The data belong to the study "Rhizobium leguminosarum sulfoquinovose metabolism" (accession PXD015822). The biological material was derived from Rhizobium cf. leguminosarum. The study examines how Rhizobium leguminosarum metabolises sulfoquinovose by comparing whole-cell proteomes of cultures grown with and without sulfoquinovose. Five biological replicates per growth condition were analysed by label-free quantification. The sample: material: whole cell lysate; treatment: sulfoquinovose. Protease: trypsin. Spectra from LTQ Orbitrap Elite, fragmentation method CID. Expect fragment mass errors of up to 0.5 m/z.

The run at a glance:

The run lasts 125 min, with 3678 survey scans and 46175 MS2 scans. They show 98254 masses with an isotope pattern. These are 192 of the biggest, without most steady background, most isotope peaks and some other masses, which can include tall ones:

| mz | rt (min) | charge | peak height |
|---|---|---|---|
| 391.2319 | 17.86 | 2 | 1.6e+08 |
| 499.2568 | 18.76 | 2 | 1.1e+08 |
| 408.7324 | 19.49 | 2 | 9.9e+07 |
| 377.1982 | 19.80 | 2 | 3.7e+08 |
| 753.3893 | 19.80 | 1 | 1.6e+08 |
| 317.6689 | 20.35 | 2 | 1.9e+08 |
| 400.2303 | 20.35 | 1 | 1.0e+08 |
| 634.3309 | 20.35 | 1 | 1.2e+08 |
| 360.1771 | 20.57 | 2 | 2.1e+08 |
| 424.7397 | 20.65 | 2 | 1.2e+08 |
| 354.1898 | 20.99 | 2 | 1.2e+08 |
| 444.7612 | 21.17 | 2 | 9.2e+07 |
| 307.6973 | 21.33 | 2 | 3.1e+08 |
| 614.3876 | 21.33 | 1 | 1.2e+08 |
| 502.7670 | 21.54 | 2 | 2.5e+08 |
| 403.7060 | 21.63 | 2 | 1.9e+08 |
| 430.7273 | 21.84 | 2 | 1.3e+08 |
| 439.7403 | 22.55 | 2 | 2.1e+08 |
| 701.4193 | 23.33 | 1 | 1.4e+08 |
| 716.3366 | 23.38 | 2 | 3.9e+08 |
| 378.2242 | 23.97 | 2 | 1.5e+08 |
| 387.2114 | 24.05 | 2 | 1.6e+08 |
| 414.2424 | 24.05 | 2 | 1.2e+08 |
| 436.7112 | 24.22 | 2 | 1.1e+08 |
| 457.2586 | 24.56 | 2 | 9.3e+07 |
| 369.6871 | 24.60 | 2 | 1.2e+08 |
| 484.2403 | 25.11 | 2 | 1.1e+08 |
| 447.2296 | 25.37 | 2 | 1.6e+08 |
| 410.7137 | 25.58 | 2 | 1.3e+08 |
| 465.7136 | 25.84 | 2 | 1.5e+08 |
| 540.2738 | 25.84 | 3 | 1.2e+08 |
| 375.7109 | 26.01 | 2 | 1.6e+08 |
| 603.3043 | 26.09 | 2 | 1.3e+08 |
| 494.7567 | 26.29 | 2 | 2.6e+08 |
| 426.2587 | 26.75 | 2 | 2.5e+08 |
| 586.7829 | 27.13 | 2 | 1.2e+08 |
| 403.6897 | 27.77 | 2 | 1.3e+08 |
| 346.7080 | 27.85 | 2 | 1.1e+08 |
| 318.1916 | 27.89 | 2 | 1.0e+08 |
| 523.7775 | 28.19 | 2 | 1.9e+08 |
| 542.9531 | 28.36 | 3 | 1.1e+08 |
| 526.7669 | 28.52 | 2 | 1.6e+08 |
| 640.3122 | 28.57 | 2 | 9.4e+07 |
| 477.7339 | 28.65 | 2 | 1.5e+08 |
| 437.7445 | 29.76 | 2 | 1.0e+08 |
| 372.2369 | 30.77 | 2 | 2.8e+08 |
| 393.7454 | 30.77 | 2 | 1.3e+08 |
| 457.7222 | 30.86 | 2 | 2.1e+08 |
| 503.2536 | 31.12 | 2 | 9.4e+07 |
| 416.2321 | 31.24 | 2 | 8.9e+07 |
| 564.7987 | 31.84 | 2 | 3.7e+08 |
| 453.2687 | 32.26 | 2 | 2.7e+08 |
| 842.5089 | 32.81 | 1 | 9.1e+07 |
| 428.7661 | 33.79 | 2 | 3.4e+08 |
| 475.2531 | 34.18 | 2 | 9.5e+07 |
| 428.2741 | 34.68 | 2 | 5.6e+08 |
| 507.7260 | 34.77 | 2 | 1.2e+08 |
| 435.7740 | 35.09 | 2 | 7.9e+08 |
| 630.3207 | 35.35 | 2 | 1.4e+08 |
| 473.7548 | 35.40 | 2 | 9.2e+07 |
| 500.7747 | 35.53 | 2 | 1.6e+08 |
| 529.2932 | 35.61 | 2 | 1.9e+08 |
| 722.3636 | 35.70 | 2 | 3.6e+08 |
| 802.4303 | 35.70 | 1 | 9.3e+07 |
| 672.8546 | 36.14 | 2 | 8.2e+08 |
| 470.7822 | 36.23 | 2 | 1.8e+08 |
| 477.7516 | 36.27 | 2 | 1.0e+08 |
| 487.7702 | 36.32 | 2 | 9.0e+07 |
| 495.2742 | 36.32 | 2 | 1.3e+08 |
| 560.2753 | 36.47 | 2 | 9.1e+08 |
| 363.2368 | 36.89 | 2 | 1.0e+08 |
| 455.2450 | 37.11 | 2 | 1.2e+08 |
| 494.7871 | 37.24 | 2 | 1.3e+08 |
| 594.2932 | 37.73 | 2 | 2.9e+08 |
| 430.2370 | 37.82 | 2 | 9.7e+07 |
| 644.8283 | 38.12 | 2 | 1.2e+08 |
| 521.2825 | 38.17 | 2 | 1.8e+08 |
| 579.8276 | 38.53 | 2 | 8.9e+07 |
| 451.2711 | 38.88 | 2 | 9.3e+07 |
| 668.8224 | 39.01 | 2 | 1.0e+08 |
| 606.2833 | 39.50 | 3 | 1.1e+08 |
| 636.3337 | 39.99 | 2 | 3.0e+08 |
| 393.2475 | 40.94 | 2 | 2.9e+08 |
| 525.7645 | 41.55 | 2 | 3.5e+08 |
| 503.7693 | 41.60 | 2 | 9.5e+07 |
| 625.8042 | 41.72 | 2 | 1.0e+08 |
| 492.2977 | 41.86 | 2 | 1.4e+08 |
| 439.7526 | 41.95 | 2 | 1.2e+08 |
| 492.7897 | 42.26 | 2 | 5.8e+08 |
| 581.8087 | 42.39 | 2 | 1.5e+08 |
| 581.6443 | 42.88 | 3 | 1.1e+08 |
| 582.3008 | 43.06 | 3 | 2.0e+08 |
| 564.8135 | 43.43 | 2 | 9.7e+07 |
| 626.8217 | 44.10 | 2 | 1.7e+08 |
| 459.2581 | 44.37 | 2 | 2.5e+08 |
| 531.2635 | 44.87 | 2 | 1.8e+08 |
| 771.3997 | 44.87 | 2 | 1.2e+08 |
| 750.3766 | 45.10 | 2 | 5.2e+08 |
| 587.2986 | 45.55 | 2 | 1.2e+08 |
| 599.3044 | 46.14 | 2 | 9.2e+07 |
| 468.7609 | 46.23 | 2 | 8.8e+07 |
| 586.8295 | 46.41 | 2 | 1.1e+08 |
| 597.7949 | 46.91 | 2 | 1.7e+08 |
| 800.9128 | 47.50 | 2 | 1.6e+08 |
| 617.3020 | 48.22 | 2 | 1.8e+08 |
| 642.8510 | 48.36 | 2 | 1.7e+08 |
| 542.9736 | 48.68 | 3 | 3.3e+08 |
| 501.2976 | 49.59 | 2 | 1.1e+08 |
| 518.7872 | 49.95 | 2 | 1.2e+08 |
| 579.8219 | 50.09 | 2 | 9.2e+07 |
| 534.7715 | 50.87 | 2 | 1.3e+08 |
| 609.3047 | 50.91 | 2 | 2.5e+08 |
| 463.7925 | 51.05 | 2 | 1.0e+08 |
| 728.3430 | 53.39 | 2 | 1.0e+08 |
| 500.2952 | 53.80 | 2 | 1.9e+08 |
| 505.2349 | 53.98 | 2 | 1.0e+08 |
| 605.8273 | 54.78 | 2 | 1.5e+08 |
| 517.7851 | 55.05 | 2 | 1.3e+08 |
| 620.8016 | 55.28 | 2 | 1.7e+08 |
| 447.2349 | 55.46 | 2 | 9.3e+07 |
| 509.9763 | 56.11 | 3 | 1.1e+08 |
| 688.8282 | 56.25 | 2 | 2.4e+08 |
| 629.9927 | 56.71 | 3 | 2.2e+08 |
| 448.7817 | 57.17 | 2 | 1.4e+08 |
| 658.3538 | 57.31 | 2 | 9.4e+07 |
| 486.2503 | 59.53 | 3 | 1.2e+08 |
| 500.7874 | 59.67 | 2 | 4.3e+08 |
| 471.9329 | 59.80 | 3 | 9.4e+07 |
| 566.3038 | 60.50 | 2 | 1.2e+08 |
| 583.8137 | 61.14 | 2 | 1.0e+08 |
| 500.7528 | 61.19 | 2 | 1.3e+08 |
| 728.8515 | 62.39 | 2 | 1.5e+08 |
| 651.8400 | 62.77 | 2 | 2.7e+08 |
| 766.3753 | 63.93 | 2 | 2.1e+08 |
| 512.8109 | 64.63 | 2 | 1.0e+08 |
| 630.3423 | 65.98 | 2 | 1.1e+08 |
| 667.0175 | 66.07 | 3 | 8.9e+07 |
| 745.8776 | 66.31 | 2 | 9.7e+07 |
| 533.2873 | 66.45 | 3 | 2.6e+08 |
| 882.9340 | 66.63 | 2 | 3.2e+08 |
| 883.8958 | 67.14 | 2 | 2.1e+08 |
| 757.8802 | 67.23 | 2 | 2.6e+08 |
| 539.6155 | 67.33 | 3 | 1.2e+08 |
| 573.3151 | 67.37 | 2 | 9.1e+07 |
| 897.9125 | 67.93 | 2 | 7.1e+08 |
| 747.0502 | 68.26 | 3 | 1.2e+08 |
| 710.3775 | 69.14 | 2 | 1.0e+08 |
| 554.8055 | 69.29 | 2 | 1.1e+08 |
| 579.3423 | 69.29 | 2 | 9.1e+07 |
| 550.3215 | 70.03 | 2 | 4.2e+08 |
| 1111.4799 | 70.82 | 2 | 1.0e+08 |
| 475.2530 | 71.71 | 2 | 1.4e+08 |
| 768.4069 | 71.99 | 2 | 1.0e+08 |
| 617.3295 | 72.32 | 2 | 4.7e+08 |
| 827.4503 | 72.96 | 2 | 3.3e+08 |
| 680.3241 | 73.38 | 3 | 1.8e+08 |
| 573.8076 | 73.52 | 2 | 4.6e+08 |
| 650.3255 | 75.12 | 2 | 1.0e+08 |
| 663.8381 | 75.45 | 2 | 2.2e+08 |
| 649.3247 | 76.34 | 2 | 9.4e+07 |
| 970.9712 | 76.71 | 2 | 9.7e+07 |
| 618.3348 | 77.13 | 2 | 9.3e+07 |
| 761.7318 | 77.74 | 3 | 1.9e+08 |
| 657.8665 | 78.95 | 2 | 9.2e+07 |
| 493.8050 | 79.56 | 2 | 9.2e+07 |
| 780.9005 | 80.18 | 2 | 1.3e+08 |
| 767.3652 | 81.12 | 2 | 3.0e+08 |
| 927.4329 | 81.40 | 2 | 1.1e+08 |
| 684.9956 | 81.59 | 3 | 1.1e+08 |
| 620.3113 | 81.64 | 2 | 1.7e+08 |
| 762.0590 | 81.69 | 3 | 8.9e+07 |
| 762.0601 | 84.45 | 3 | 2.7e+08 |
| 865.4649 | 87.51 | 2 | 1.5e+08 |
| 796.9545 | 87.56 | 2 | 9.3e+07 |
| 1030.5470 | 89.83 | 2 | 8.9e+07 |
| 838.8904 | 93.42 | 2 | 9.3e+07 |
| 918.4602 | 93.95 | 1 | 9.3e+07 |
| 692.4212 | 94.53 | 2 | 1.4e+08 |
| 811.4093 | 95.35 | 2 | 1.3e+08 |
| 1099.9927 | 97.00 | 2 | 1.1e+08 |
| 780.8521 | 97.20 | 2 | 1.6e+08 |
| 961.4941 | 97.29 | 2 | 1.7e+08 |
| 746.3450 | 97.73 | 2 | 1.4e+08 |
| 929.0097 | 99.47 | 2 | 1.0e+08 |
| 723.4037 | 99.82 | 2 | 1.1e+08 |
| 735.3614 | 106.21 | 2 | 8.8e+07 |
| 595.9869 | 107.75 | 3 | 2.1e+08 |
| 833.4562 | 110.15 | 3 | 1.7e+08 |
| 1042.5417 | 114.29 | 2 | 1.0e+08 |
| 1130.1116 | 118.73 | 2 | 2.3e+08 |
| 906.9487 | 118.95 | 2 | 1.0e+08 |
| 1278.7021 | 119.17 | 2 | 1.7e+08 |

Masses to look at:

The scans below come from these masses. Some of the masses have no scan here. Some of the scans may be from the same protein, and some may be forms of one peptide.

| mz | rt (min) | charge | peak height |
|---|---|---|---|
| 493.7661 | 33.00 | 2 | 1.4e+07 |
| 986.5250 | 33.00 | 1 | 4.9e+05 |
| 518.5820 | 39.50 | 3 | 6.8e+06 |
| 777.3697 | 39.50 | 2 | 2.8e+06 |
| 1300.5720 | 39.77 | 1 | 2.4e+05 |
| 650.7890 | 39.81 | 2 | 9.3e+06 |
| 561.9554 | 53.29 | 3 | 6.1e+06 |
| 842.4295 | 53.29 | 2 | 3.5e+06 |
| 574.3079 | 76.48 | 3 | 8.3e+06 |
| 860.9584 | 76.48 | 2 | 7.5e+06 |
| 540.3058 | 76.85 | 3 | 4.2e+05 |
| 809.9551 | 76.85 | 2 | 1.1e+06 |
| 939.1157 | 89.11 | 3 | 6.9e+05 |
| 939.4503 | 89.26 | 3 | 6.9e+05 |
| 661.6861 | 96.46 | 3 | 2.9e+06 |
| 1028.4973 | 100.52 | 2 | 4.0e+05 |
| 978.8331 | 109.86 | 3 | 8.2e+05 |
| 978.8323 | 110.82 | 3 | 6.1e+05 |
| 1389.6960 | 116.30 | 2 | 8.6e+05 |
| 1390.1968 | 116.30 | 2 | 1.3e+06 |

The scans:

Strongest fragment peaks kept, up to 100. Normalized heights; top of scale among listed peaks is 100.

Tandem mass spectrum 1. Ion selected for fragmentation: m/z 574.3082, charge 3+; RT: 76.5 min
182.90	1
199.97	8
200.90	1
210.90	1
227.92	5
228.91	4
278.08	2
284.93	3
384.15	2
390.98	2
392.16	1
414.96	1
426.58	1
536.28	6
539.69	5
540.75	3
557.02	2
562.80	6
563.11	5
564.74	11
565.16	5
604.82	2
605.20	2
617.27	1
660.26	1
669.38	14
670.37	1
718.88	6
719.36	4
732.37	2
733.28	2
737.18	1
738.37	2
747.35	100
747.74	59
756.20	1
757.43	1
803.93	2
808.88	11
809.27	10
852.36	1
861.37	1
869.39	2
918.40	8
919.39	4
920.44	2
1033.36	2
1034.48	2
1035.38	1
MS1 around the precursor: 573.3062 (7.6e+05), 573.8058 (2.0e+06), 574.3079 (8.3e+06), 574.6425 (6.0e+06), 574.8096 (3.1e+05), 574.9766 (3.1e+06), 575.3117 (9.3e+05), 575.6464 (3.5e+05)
Fragment ions: 199.97 a2 | 227.92 b2 | 284.93 b3 | 384.15 b4 | 604.82 y9 2+ | 669.38 y10 2+ | 718.88 y11 2+ | 738.37 y12-H2O 2+ | 747.35 y12 2+
Rank 1: NLGVEQIDLWQLHR - 99%
From: Oxidoreductase (GR204_11185, A0A6P0B5Z0, Rhizobium leguminosarum)

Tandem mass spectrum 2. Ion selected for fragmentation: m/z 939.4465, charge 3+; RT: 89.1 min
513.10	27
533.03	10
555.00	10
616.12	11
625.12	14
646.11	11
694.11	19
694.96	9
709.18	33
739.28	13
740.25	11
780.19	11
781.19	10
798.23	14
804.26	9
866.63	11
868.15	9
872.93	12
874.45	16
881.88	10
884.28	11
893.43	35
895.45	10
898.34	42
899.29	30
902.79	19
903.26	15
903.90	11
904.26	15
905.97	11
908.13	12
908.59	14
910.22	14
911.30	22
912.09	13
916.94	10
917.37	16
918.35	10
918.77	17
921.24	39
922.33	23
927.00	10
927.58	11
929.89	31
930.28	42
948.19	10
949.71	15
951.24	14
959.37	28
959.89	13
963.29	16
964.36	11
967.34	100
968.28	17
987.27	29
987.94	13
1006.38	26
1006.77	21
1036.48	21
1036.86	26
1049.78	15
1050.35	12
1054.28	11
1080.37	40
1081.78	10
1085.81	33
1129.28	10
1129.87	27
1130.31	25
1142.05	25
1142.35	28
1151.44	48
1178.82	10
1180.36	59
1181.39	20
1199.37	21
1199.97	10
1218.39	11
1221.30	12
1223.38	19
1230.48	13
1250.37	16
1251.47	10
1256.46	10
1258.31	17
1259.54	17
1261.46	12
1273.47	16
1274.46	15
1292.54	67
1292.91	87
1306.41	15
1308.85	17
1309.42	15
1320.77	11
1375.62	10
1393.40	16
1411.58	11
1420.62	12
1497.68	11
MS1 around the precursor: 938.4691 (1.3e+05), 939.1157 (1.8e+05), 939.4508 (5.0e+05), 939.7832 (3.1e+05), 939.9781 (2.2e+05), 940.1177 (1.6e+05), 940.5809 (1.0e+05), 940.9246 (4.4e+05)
Fragment ions: 533.03 y5 | 646.11 y6 | 804.26 y8 | 927.58 y17 2+ | 951.24 y9 | 963.29 b9 | 964.36 b9 isotope | 1050.35 b19 2+ or a10 | 1080.37 y10 | 1085.81 b20 2+ | 1199.97 b22 2+ | 1292.54 b12 | 1292.91 b24 2+ | 1411.58 y13
Rank 1: HLEENVAAVDITLSN(deam)EEFSALDGEGR - 35%; alternatively HLEENVAAVDITLSNEEFSALDGEGR picked at isotope +1 - 5%
The extra dalton could be deamidation or an isotope peak.
From: Oxidoreductase (GR204_11185, A0A6P0B5Z0, Rhizobium leguminosarum), if the peptide is right

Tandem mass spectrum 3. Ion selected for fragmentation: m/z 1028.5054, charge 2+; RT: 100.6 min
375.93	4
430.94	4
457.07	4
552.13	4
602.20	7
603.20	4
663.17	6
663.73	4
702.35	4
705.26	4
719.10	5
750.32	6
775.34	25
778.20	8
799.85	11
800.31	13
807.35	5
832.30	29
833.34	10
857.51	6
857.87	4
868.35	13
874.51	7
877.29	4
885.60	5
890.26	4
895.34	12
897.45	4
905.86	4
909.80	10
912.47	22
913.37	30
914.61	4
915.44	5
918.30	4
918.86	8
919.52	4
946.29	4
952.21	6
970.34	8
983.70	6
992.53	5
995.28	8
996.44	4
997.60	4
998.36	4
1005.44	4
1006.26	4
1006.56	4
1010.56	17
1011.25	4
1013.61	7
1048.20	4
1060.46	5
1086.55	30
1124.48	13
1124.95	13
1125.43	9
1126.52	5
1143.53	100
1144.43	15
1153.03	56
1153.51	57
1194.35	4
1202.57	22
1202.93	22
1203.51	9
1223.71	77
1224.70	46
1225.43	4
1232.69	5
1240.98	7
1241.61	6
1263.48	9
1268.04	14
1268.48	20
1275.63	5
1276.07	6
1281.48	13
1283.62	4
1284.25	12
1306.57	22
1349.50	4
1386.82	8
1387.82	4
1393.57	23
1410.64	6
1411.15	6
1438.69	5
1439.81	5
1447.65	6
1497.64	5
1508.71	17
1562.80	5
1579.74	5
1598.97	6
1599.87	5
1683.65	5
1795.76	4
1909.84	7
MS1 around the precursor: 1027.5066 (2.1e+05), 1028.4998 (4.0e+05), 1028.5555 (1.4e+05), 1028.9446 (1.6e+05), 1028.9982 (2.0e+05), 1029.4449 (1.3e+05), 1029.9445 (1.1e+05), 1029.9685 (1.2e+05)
Fragment ions: 663.17 b6 | 750.32 b7 | 775.34 y6 | 874.51 y7 | 895.34 b8-H2O | 913.37 b8 | 970.34 b9 | 1086.55 y9 | 1143.53 y10 | 1144.43 y10 isotope | 1263.48 b12-H2O | 1281.48 b12 | 1306.57 y11 | 1393.57 y12 | 1497.64 b14 | 1508.71 y13 | 1579.74 y14 | 1683.65 b15 | 1795.76 y16 | 1909.84 b17
Rank 1: FIDTADSYGPDVSEWLIK - 90%
From: Oxidoreductase (GR204_11185, A0A6P0B5Z0, Rhizobium leguminosarum)

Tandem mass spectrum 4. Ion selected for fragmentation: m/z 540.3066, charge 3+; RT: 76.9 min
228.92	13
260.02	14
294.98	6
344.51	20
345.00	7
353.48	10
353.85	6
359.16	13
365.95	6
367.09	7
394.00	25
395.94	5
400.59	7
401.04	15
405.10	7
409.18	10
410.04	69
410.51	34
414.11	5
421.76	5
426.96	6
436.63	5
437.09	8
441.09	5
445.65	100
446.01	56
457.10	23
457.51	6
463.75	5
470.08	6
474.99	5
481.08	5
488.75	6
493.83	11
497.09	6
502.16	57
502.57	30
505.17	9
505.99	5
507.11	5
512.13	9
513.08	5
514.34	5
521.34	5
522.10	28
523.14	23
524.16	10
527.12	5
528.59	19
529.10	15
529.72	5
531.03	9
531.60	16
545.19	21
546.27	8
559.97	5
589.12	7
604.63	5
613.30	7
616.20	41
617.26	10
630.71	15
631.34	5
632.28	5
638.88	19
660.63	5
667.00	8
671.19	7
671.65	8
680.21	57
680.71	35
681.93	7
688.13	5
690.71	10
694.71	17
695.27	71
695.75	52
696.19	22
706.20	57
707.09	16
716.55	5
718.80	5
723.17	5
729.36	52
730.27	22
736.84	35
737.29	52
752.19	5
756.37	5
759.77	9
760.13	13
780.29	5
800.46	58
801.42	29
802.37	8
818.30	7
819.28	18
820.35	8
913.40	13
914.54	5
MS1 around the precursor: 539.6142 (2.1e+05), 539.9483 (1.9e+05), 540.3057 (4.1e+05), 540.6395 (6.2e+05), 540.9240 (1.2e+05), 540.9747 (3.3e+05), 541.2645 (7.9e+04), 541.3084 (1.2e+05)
Fragment ions: 260.02 y2 | 294.98 a3 | 344.51 b7-H2O 2+ | 353.48 b7 2+ | 359.16 y3 | 394.00 b4 | 400.59 y7 2+ | 410.04 b8 2+ | 445.65 b9 2+ | 457.10 y8 2+ | 502.16 b10 2+ | 521.34 y9 2+ | 545.19 y4 | 546.27 y4 isotope | 613.30 y11 2+ | 616.20 y5 | 617.26 y5 isotope | 630.71 b12 2+ | 680.21 b13 2+ | 706.20 b7 | 707.09 b7 isotope | 729.36 y6 | 730.27 y6 isotope | 737.29 b14 2+ | 800.46 y7 | 801.42 y7 isotope | 819.28 b8 | 820.35 b8 isotope | 913.40 y8 | 914.54 y8 isotope
Rank 1: HNAAPSQIALAWVLK - 99%
From: Oxidoreductase (GR204_11185, A0A6P0B5Z0, Rhizobium leguminosarum)

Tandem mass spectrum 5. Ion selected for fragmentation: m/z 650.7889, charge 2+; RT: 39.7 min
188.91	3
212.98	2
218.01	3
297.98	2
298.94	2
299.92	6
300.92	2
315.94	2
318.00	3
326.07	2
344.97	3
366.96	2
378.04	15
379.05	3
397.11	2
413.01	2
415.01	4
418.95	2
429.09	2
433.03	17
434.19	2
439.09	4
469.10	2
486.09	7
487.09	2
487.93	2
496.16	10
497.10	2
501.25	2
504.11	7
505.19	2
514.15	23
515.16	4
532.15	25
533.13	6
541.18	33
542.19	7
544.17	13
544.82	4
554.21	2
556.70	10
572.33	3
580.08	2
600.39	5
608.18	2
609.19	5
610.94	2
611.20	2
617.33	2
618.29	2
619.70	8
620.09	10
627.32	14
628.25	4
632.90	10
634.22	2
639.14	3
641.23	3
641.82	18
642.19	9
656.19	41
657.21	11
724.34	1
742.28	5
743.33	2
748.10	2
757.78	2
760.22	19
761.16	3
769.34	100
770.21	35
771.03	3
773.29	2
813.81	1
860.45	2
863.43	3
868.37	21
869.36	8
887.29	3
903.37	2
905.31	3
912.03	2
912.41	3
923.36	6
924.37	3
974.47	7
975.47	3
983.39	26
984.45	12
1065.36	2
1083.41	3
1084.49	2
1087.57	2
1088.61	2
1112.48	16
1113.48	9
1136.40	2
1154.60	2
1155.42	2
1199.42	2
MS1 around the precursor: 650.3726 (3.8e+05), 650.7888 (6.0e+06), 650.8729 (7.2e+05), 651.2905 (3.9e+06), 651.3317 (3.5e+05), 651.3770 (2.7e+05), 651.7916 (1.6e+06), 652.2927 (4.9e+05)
Fragment ions: 218.01 y2 | 318.00 b3 | 378.04 y3 | 379.05 y3 isotope | 415.01 b4-H2O | 433.03 b4 | 434.19 b4 isotope | 514.15 b5-H2O | 515.16 b5-H2O isotope | 532.15 b5 | 533.13 b5 isotope | 541.18 y4 | 542.19 y4 isotope | 556.70 y9 2+ | 627.32 b6-H2O | 628.25 b6-H2O isotope | 639.14 y5-NH3 | 641.82 prec-H2O 2+ | 656.19 y5 | 657.21 y5 isotope | 742.28 b7-H2O | 743.33 b7-H2O isotope | 760.22 b7 | 761.16 b7 isotope | 769.34 y6 | 770.21 y6 isotope | 868.37 y7 | 869.36 y7 isotope | 905.31 b8-H2O | 923.36 b8 | 924.37 b8 isotope | 983.39 y8 | 984.45 y8 isotope | 1083.41 b9 | 1084.49 b9 isotope | 1112.48 y9 | 1113.48 y9 isotope | 1136.40 b10-H2O
Rank 1: TSEDVLDYC(cam)AK - 99%
From: Oxidoreductase (GR204_11185, A0A6P0B5Z0, Rhizobium leguminosarum)

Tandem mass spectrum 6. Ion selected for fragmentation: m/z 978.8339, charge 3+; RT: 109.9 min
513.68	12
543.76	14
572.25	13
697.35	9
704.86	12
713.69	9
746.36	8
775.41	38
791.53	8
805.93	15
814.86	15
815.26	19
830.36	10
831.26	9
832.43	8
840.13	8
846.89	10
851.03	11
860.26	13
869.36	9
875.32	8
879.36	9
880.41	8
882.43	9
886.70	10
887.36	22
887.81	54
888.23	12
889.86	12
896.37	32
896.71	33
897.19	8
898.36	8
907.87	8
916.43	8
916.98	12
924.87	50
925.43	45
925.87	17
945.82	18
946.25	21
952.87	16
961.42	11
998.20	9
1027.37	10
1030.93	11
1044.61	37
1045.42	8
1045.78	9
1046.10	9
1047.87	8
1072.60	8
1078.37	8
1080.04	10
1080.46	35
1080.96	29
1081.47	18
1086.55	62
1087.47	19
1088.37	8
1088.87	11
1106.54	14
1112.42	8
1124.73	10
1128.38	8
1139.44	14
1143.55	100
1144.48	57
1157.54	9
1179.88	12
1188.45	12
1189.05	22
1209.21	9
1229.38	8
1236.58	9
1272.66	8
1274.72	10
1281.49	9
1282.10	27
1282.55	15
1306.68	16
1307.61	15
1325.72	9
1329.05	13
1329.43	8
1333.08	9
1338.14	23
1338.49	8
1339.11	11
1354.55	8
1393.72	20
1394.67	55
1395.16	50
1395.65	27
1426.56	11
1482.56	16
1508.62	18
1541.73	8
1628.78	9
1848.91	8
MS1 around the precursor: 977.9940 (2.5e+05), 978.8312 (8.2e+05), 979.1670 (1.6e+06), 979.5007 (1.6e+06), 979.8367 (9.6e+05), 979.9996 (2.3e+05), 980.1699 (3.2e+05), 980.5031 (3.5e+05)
Against scan 3, this peptide measures about 878.48 Da heavier. Shared peaks include that scan's y6, y9, y10, y11, y12 and y13. Moved by the same mass: that scan's b6 to 1541.73 (b14 here), b7 to 1628.78 (b15 here), b9 to 1848.91 (b17 here).
Fragment ions: 513.68 b9 2+ | 572.25 y10 2+ | 697.35 y12 2+ | 775.41 y6 | 805.93 b15-H2O 2+ | 815.26 b15 2+ | 879.36 b8 | 896.71 b16 2+ | 924.87 b17 2+ | 1030.93 b19 2+ | 1080.46 b20 2+ | 1086.55 y9 | 1087.47 y9 isotope | 1139.44 b10 | 1143.55 y10 | 1144.48 y10 isotope | 1189.05 b22 2+ | 1236.58 b11-H2O | 1272.66 b23-H2O 2+ | 1282.10 b23 2+ | 1306.68 y11 | 1307.61 y11 isotope | 1333.08 y24 2+ | 1338.14 b24 2+ | 1393.72 y12 | 1394.67 b25 2+ | 1426.56 b13 | 1508.62 y13 | 1541.73 b14 | 1628.78 b15 | 1848.91 b17
Rank 1: RLPELGVNFIDTADSYGPDVSEWLIK - 99%
From: Oxidoreductase (GR204_11185, A0A6P0B5Z0, Rhizobium leguminosarum)

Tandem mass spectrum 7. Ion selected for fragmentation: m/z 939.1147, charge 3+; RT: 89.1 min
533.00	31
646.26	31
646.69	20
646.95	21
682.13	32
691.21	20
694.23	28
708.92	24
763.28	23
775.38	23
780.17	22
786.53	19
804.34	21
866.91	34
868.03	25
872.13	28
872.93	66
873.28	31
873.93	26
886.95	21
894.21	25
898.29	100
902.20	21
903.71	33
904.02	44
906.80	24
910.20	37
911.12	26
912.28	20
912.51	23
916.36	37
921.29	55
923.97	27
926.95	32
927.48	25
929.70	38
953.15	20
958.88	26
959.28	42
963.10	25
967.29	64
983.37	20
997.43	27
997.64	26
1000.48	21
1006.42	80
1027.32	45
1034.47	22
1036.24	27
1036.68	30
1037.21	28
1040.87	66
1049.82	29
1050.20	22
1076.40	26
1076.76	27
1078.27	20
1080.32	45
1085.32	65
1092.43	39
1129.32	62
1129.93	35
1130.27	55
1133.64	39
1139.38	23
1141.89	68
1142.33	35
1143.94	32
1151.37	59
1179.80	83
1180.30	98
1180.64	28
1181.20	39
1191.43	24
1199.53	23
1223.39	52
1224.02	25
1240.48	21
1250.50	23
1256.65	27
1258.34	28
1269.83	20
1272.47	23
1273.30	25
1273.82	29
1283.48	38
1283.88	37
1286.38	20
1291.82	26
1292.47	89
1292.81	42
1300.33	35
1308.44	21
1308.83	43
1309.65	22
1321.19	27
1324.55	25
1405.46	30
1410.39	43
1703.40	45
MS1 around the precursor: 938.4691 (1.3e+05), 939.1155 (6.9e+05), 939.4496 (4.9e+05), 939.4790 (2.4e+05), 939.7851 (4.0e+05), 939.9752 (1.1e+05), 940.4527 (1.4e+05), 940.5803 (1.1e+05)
Fragment ions: 533.00 y5 | 646.26 y6 | 646.95 b12 2+ | 694.23 b13-H2O 2+ or a6 | 804.34 y8 | 923.97 b17-H2O 2+ | 926.95 y17 2+ | 997.43 b18-H2O 2+ | 1006.42 b18 2+ | 1049.82 b19 2+ | 1076.40 b20-H2O 2+ | 1078.27 b10 | 1080.32 y10 | 1085.32 b20 2+ | 1141.89 b21 2+ | 1191.43 b11 or y11-H2O | 1199.53 b22 2+ | 1283.48 y24 2+ or b24-H2O 2+ | 1292.81 b24 2+ | 1321.19 b25 2+ | 1405.46 b13 | 1410.39 y13
Rank 1: HLEENVAAVDITLSNEEFSALDGEGR - 99%
From: Oxidoreductase (GR204_11185, A0A6P0B5Z0, Rhizobium leguminosarum)

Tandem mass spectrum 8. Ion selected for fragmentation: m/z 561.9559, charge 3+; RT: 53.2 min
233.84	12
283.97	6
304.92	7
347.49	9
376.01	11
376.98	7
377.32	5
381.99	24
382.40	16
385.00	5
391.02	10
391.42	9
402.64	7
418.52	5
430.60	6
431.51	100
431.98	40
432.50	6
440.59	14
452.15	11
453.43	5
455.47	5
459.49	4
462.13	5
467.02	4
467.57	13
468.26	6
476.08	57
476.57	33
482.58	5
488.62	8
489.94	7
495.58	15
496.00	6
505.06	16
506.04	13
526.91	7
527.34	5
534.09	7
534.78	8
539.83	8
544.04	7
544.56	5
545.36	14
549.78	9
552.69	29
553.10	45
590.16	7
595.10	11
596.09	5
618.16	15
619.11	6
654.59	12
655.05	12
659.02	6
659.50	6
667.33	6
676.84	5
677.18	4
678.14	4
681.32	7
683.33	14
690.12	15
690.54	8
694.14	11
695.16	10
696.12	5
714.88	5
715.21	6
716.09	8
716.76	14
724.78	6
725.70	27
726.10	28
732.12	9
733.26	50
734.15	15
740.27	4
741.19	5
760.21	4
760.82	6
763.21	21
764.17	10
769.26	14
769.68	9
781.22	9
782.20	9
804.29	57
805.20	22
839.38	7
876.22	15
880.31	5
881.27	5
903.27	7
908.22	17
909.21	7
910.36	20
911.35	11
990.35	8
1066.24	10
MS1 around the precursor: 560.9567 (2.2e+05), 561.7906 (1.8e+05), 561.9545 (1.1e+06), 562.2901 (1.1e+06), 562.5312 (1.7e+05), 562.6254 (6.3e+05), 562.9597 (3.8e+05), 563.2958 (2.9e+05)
Fragment ions: 233.84 y2 or b5 2+ | 304.92 y3 | 347.49 b7 2+ | 376.01 y4 | 391.02 b8 2+ | 402.64 y8 2+ | 431.51 b9-H2O 2+ | 440.59 b9 2+ | 452.15 y9 2+ | 476.08 b10 2+ | 495.58 y10 2+ | 505.06 y5 | 545.36 y11 2+ | 590.16 b12 2+ | 595.10 b6 | 596.09 b6 isotope | 618.16 y6 | 619.11 y6 isotope | 655.05 b13 2+ | 690.12 b14 2+ | 694.14 b7 | 715.21 y7-H2O | 716.76 b15-H2O 2+ | 726.10 b15 2+ | 733.26 y7 | 734.15 y7 isotope | 769.26 b16 2+ | 781.22 b8 | 804.29 y8 | 805.20 y8 isotope | 880.31 b9 | 903.27 y9 | 990.35 y10 | 1066.24 b11
Rank 1: HAGLSEVSVADIEAASK - 99%
From: Oxidoreductase (GR204_11185, A0A6P0B5Z0, Rhizobium leguminosarum)

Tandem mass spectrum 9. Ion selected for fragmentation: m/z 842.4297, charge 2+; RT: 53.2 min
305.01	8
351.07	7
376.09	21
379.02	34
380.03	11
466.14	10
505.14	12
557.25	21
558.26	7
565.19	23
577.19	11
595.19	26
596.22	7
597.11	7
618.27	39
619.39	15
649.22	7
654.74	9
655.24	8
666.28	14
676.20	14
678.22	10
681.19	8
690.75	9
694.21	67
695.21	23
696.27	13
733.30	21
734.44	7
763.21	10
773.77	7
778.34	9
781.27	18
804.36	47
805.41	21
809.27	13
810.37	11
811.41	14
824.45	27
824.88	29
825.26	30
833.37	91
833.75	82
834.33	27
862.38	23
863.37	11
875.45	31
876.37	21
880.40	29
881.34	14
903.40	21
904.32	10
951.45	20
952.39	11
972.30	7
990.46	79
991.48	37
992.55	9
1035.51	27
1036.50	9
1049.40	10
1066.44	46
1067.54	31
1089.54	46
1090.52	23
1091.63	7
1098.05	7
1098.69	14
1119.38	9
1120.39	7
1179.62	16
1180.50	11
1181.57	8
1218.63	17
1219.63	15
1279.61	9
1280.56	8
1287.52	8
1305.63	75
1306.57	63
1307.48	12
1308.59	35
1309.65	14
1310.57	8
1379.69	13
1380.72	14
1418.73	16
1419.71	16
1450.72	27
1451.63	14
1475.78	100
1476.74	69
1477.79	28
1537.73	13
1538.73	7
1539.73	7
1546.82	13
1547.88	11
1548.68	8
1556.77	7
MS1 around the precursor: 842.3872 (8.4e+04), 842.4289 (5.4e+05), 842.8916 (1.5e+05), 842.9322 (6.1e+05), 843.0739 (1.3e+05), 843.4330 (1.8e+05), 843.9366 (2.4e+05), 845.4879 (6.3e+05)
The same neutral mass as scan 8, at another charge and at about the same time. Recurring here: scan 8's y3, y4, y5, y6, y7, y8, y9 and y10.
Fragment ions: 305.01 y3 | 351.07 a4 | 376.09 y4 | 379.02 b4 | 380.03 b4 isotope | 466.14 b5 | 505.14 y5 | 577.19 b6-H2O | 595.19 b6 | 596.22 b6 isotope | 618.27 y6 | 619.39 y6 isotope | 666.28 a7 | 676.20 b7-H2O | 694.21 b7 | 695.21 b7 isotope | 733.30 y7 | 734.44 y7 isotope | 773.77 y16 2+ | 781.27 b8 | 804.36 y8 | 805.41 y8 isotope | 833.37 prec-H2O 2+ | 862.38 b9-H2O | 863.37 b9-H2O isotope | 880.40 b9 | 881.34 b9 isotope | 903.40 y9 | 904.32 y9 isotope | 951.45 b10 | 952.39 b10 isotope | 972.30 y10-H2O | 990.46 y10 | 991.48 y10 isotope | 1066.44 b11 | 1067.54 b11 isotope | 1089.54 y11 | 1090.52 y11 isotope | 1179.62 b12 | 1180.50 b12 isotope | 1218.63 y12 | 1219.63 y12 isotope | 1305.63 y13 | 1306.57 y13 isotope | 1308.59 b13 | 1309.65 b13 isotope | 1379.69 b14 | 1380.72 b14 isotope | 1418.73 y14 | 1419.71 y14 isotope | 1450.72 b15 | 1451.63 b15 isotope | 1475.78 y15 | 1476.74 y15 isotope | 1537.73 b16 | 1538.73 b16 isotope | 1546.82 y16 | 1547.88 y16 isotope
Rank 1: HAGLSEVSVADIEAASK - 99%
From: Oxidoreductase (GR204_11185, A0A6P0B5Z0, Rhizobium leguminosarum)

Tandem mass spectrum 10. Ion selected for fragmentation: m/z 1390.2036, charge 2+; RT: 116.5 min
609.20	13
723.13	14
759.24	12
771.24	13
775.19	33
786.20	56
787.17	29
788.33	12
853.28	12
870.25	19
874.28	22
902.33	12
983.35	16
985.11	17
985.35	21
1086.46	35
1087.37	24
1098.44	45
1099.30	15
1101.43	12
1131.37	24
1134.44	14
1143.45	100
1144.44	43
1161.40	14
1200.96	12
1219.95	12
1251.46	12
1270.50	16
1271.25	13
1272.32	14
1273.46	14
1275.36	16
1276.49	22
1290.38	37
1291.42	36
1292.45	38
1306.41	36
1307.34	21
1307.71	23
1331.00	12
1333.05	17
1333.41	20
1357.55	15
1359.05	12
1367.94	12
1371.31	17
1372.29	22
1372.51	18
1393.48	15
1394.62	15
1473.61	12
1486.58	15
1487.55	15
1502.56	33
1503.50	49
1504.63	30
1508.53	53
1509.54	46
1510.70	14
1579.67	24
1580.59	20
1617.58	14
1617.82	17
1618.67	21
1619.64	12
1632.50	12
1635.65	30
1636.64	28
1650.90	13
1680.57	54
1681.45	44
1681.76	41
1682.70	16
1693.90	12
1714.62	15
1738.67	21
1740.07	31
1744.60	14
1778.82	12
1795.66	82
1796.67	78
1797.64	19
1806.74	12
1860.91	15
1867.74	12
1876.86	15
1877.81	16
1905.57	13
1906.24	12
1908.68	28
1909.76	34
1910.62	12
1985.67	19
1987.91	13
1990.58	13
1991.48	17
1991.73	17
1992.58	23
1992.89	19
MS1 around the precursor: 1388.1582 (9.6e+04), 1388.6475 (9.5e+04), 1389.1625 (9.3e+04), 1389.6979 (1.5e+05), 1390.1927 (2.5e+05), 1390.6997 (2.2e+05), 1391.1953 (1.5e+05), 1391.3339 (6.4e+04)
Fragment ions: 609.20 b6 | 723.13 b7 | 775.19 y6 | 853.28 b8-NH3 | 870.25 b8 | 874.28 y7 | 983.35 b9 | 1086.46 y9 | 1087.37 y9 isotope | 1098.44 b10 | 1099.30 b10 isotope | 1143.45 y10 | 1144.44 y10 isotope | 1219.95 y22 2+ | 1270.50 b12 | 1306.41 y11 | 1307.34 y11 isotope | 1333.05 y24 2+ | 1357.55 a13 | 1393.48 y12 | 1394.62 y12 isotope | 1508.53 y13 | 1509.54 y13 isotope | 1579.67 y14 | 1580.59 y14 isotope | 1617.58 b15-H2O | 1618.67 b15-NH3 | 1619.64 b15-NH3 isotope | 1635.65 b15 | 1636.64 b15 isotope | 1680.57 y15 | 1681.45 y15 isotope | 1795.66 y16 | 1796.67 y16 isotope | 1908.68 y17 | 1909.76 y17 isotope
Rank 1: LPELGVNFIDTADSYGPDVSEWLIK picked at isotope +1 - 99%
From: Oxidoreductase (GR204_11185, A0A6P0B5Z0, Rhizobium leguminosarum)

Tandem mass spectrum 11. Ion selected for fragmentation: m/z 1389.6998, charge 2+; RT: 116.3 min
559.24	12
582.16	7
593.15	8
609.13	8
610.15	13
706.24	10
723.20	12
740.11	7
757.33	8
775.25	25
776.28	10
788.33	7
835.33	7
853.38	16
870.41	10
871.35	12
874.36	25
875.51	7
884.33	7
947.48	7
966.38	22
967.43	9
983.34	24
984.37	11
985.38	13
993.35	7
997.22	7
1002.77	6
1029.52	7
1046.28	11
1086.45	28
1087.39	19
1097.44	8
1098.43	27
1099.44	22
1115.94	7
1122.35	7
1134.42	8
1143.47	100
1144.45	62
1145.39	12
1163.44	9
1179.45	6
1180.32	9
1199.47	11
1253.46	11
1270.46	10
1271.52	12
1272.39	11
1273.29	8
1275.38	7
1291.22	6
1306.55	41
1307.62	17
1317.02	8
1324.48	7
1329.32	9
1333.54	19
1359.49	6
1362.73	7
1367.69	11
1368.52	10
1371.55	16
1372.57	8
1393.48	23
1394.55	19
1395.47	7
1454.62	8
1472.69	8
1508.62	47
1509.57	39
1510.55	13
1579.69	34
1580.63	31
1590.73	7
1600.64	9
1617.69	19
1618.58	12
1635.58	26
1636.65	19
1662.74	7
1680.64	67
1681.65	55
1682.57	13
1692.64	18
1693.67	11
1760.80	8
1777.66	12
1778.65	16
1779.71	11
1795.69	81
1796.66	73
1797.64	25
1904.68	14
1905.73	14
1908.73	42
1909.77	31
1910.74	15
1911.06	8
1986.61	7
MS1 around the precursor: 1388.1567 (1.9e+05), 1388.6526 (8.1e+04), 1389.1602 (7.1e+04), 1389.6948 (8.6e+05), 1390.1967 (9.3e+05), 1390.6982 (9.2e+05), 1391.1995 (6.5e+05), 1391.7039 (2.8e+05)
Against scan 6, this peptide measures about 156.09 Da lighter. The peaks in common include that scan's y6, y9, y10, y11, y12 and y13. Shifted by that mass: that scan's b8 to 723.20 (b7 here), b10 to 983.34 (b9 here), b13 to 1270.46 (b12 here), b15 to 1472.69 (b14 here), b17 to 1692.64 (b16 here).
Fragment ions: 559.24 y4 | 609.13 b6 | 706.24 b7-NH3 | 723.20 b7 | 757.33 y6-H2O | 775.25 y6 | 776.28 y6 isotope | 853.38 b8-NH3 | 870.41 b8 | 874.36 y7 | 875.51 y7 isotope | 966.38 b9-NH3 | 967.43 b9-NH3 isotope | 983.34 b9 | 984.37 b9 isotope | 1086.45 y9 | 1087.39 y9 isotope | 1098.43 b10 | 1099.44 b10 isotope | 1143.47 y10 | 1144.45 y10 isotope | 1163.44 y21 2+ | 1199.47 b11 | 1253.46 b12-NH3 | 1270.46 b12 | 1306.55 y11 | 1307.62 y11 isotope | 1393.48 y12 | 1394.55 y12 isotope | 1454.62 b14-H2O | 1472.69 b14 | 1508.62 y13 | 1509.57 y13 isotope | 1579.69 y14 | 1580.63 y14 isotope | 1617.69 b15-H2O | 1635.58 b15 | 1636.65 b15 isotope | 1662.74 y15-H2O | 1680.64 y15 | 1681.65 y15 isotope | 1692.64 b16 | 1693.67 b16 isotope | 1777.66 y16-H2O | 1778.65 y16-NH3 | 1779.71 y16-NH3 isotope | 1795.69 y16 | 1796.66 y16 isotope | 1904.68 b18 | 1905.73 b18 isotope | 1908.73 y17 | 1909.77 y17 isotope
Rank 1: LPELGVNFIDTADSYGPDVSEWLIK - 99%
From: Oxidoreductase (GR204_11185, A0A6P0B5Z0, Rhizobium leguminosarum)

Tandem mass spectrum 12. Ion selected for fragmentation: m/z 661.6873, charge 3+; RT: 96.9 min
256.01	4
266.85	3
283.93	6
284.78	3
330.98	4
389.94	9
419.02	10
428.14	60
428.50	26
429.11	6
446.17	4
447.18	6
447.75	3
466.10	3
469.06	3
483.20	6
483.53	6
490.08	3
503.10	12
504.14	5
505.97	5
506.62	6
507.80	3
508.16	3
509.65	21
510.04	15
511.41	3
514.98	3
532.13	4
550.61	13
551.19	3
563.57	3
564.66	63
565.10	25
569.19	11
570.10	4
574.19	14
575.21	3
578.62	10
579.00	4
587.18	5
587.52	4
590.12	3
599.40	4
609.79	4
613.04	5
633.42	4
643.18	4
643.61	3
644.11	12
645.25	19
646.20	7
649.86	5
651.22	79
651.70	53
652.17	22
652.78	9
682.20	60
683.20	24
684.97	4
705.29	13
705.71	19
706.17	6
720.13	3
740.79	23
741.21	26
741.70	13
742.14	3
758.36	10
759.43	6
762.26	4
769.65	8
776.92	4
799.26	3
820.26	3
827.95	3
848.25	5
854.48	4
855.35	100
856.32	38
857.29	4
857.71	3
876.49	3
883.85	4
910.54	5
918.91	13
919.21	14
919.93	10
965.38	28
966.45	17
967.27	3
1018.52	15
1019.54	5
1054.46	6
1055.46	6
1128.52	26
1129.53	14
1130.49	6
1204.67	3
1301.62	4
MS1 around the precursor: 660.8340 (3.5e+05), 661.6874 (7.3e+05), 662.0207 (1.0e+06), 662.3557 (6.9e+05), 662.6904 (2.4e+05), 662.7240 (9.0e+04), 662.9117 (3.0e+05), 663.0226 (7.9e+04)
Fragment ions: 428.14 y9 2+ | 446.17 y4 | 503.10 y5 | 504.14 y5 isotope | 509.65 y10 2+ | 551.19 b5-H2O | 564.66 b9 2+ | 569.19 b5 | 570.10 b5 isotope | 574.19 y6 | 575.21 y6 isotope | 645.25 y7 | 646.20 y7 isotope | 651.22 y12 2+ | 682.20 b6 | 683.20 b6 isotope | 705.71 b12 2+ | 740.79 b13 2+ | 758.36 y8 | 759.43 y8 isotope | 762.26 b7-NH3 | 855.35 y9 | 856.32 y9 isotope | 919.21 b17 2+ | 965.38 b8 | 966.45 b8 isotope | 1018.52 y10 | 1019.54 y10 isotope | 1128.52 b9 | 1129.53 b9 isotope | 1204.67 y11 | 1301.62 y12
Rank 1: HNIGFIPWYPLAAGDLAK - 99%
From: Oxidoreductase (GR204_11185, A0A6P0B5Z0, Rhizobium leguminosarum)

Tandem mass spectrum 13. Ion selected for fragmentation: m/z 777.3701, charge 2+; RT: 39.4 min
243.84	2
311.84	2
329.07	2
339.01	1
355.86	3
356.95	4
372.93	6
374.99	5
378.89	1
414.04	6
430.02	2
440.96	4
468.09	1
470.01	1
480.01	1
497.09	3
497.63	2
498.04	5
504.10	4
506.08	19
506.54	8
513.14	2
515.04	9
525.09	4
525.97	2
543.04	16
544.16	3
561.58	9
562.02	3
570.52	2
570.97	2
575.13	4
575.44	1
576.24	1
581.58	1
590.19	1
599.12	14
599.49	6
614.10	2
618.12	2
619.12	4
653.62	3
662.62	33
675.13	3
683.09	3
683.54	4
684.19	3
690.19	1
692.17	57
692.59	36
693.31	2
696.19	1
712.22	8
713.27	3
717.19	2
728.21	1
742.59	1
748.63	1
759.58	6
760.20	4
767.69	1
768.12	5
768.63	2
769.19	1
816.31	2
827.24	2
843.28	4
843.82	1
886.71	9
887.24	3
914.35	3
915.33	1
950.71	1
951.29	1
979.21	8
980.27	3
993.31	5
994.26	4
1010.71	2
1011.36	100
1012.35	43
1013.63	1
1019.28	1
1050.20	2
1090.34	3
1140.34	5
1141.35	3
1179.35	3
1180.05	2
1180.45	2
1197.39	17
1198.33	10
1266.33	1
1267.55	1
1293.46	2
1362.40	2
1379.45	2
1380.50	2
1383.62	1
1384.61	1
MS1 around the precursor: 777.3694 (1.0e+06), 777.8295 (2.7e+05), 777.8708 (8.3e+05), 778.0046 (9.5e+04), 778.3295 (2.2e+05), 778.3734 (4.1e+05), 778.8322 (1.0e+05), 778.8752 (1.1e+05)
Fragment ions: 356.95 b3 | 374.99 y3 | 414.04 b4 | 504.10 y4 | 506.08 y9 2+ | 515.04 a5 | 525.09 b5-H2O | 525.97 b5-H2O isotope | 543.04 b5 | 544.16 b5 isotope | 561.58 y10-H2O 2+ | 575.13 y5 | 599.12 y11 2+ | 692.17 y12 2+ | 712.22 y6 | 713.27 y6 isotope | 914.35 y8 | 915.33 y8 isotope | 979.21 b9 | 980.27 b9 isotope | 993.31 y9-H2O | 1011.36 y9 | 1012.35 y9 isotope | 1050.20 b10 | 1140.34 y10 | 1141.35 y10 isotope | 1197.39 y11 | 1198.33 y11 isotope | 1379.45 b13 | 1380.50 b13 isotope
Rank 1: GIWGEPSDHAESIR - 99%
From: Oxidoreductase (GR204_11185, A0A6P0B5Z0, Rhizobium leguminosarum)

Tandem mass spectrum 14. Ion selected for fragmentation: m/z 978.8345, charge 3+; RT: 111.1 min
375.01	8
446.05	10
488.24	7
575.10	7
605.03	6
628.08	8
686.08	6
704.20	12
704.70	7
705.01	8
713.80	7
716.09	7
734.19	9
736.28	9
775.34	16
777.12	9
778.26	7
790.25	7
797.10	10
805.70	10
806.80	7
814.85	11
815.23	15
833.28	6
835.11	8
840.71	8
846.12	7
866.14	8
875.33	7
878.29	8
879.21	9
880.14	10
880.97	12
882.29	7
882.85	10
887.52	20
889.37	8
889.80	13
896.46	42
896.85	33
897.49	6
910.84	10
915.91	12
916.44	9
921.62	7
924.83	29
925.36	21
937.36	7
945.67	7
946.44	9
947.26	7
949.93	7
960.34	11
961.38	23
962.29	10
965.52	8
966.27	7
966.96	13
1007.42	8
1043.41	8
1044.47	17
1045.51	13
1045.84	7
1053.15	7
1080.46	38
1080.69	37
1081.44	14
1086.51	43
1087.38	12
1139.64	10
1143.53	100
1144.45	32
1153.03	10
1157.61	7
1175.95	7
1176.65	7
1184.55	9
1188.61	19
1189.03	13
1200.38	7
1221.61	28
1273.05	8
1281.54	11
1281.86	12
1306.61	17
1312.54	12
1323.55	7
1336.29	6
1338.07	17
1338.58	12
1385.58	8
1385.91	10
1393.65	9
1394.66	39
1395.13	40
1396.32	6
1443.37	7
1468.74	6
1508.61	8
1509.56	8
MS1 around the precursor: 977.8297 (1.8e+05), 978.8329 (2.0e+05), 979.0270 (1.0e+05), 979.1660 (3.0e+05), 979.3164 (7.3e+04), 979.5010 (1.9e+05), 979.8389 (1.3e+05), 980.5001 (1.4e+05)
The same precursor as scan 6. The peaks in common include that scan's b24 2+, b25 2+, y6, y9, y10, y11, y12 and y13.
Fragment ions: 628.08 b11 2+ | 713.80 b13 2+ | 775.34 y6 | 790.25 y14 2+ | 815.23 b15 2+ | 887.52 b16-H2O 2+ | 896.46 b16 2+ | 915.91 b17-H2O 2+ | 924.83 b17 2+ | 1080.46 b20 2+ | 1086.51 y9 | 1087.38 y9 isotope | 1139.64 b10 | 1143.53 y10 | 1144.45 y10 isotope | 1188.61 b22 2+ | 1281.86 b23 2+ | 1306.61 y11 | 1338.07 b24 2+ | 1393.65 y12 | 1395.13 b25 2+ | 1508.61 y13 | 1509.56 y13 isotope
Rank 1: RLPELGVNFIDTADSYGPDVSEWLIK - 99%
From: Oxidoreductase (GR204_11185, A0A6P0B5Z0, Rhizobium leguminosarum)

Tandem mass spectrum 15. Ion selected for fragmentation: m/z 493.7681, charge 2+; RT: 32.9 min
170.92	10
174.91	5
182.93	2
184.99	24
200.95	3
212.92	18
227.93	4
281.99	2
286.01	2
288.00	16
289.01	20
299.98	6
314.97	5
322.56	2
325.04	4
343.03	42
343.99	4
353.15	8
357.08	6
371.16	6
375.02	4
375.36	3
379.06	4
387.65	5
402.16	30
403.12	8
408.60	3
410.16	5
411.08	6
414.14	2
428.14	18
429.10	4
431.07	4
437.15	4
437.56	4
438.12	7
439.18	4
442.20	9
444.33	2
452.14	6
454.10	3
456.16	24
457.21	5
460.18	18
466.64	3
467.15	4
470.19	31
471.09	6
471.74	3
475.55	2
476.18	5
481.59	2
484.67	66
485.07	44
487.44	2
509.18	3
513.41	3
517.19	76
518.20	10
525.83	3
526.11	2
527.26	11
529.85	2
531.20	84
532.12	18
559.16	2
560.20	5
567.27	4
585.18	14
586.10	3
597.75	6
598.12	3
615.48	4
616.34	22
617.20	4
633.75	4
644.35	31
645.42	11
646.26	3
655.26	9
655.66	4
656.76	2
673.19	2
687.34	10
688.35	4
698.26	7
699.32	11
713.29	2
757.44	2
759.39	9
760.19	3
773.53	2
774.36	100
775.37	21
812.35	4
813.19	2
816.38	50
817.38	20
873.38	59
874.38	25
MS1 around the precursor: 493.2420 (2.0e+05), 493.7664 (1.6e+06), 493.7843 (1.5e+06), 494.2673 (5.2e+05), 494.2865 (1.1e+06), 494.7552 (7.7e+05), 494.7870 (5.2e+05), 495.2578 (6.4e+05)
Fragment ions: 170.92 b2 | 289.01 y2 | 325.04 b4-H2O | 343.03 b4 | 402.16 y3 | 403.12 y3 isotope | 428.14 a5 or y8-H2O 2+ | 438.12 b5-H2O | 456.16 b5 | 457.21 b5 isotope | 484.67 prec-H2O 2+ | 531.20 y4 | 532.12 y4 isotope | 567.27 b6-H2O | 585.18 b6 | 586.10 b6 isotope | 644.35 y5 | 645.42 y5 isotope | 698.26 b7 | 759.39 y6 | 812.35 b8 | 813.19 b8 isotope | 816.38 y7 | 817.38 y7 isotope | 873.38 y8 | 874.38 y8 isotope
Rank 1: IGGDIEINR - 99%
From: Oxidoreductase (GR204_11185, A0A6P0B5Z0, Rhizobium leguminosarum)

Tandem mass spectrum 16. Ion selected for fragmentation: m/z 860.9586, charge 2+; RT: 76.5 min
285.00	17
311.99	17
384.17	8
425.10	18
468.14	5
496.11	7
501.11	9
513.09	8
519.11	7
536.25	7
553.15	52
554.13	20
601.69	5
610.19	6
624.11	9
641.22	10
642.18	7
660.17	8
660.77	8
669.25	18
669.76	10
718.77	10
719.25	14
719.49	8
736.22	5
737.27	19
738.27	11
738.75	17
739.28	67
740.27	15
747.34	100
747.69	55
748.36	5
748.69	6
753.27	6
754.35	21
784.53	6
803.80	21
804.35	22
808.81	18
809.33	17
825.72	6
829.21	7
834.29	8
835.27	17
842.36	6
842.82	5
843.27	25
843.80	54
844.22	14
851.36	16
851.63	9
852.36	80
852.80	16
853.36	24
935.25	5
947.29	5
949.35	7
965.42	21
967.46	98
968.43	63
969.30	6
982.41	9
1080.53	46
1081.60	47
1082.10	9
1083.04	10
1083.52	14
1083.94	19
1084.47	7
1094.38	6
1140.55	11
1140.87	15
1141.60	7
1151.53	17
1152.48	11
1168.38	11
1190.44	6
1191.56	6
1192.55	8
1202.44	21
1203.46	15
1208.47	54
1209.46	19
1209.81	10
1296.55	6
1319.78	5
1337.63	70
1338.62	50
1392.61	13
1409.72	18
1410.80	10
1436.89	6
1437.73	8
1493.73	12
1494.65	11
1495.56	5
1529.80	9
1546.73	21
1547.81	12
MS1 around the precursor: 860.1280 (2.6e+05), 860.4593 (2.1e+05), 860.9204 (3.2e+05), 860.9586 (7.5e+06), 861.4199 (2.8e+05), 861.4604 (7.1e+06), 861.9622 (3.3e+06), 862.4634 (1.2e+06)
Same neutral mass as scan 1, in a different charge state and at about the same time. The peaks in common include scan 1's b3, b4, y10 2+, y11 2+ and y12 2+.
Fragment ions: 285.00 b3 | 311.99 y2 | 384.17 b4 | 425.10 y3 | 496.11 b5-NH3 | 513.09 b5 | 536.25 y4-NH3 | 553.15 y4 | 554.13 y4 isotope | 641.22 b6 | 669.25 y10 2+ | 718.77 y11 2+ | 736.22 b7-H2O | 737.27 b7-NH3 | 738.27 b7-NH3 isotope | 739.28 y5 | 740.27 y5 isotope | 747.34 y12 2+ | 754.35 b7 | 803.80 y13 2+ | 851.36 b8-H2O | 949.35 y7-H2O | 965.42 b9-NH3 | 967.46 y7 | 968.43 y7 isotope | 982.41 b9 | 1080.53 y8 | 1140.55 a10 | 1151.53 b10-NH3 | 1152.48 b10-NH3 isotope | 1208.47 y9 | 1209.46 y9 isotope | 1296.55 b11 | 1337.63 y10 | 1338.62 y10 isotope | 1392.61 b12-NH3 | 1409.72 b12 | 1410.80 b12 isotope | 1493.73 y12 | 1494.65 y12 isotope | 1529.80 b13-NH3 | 1546.73 b13 | 1547.81 b13 isotope
Rank 1: NLGVEQIDLWQLHR - 99%
From: Oxidoreductase (GR204_11185, A0A6P0B5Z0, Rhizobium leguminosarum)

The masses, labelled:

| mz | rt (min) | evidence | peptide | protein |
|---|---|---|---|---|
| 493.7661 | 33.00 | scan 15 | IGGDIEINR | Oxidoreductase (A0A6P0B5Z0) |
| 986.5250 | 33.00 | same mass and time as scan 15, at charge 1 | IGGDIEINR | Oxidoreductase (A0A6P0B5Z0) |
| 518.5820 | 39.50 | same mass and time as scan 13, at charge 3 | GIWGEPSDHAESIR | Oxidoreductase (A0A6P0B5Z0) |
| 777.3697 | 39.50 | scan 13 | GIWGEPSDHAESIR | Oxidoreductase (A0A6P0B5Z0) |
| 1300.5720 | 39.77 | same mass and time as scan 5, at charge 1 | TSEDVLDYC(cam)AK | Oxidoreductase (A0A6P0B5Z0) |
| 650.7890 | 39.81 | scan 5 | TSEDVLDYC(cam)AK | Oxidoreductase (A0A6P0B5Z0) |
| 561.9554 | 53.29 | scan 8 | HAGLSEVSVADIEAASK | Oxidoreductase (A0A6P0B5Z0) |
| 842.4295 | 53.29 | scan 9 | HAGLSEVSVADIEAASK | Oxidoreductase (A0A6P0B5Z0) |
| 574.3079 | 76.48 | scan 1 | NLGVEQIDLWQLHR | Oxidoreductase (A0A6P0B5Z0) |
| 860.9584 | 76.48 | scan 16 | NLGVEQIDLWQLHR | Oxidoreductase (A0A6P0B5Z0) |
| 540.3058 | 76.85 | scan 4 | HNAAPSQIALAWVLK | Oxidoreductase (A0A6P0B5Z0) |
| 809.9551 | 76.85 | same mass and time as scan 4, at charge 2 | HNAAPSQIALAWVLK | Oxidoreductase (A0A6P0B5Z0) |
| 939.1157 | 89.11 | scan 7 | HLEENVAAVDITLSNEEFSALDGEGR | Oxidoreductase (A0A6P0B5Z0) |
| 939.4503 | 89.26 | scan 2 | HLEENVAAVDITLSN(deam)EEFSALDGEGR (only a guess) | Oxidoreductase (A0A6P0B5Z0), if the peptide is right |
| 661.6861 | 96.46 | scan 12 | HNIGFIPWYPLAAGDLAK | Oxidoreductase (A0A6P0B5Z0) |
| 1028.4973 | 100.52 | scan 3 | FIDTADSYGPDVSEWLIK | Oxidoreductase (A0A6P0B5Z0) |
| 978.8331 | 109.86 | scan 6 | RLPELGVNFIDTADSYGPDVSEWLIK | Oxidoreductase (A0A6P0B5Z0) |
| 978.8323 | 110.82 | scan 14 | RLPELGVNFIDTADSYGPDVSEWLIK | Oxidoreductase (A0A6P0B5Z0) |
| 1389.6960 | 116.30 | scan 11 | LPELGVNFIDTADSYGPDVSEWLIK | Oxidoreductase (A0A6P0B5Z0) |
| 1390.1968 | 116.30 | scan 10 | LPELGVNFIDTADSYGPDVSEWLIK picked at isotope +1 | Oxidoreductase (A0A6P0B5Z0) |

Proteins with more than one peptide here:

- Scans 1, 3, 4, 5, 6, 7, 8, 9, 10, 11, 12, 13, 14, 15 and 16: 11 peptides of Oxidoreductase (GR204_11185, A0A6P0B5Z0, Rhizobium leguminosarum). These scans cover residues 19-27, 39-52, 56-81, 126-139, 164-180, 197-225, 237-251 and 267-292 of its 298 residues. Scan 2 may belong here too.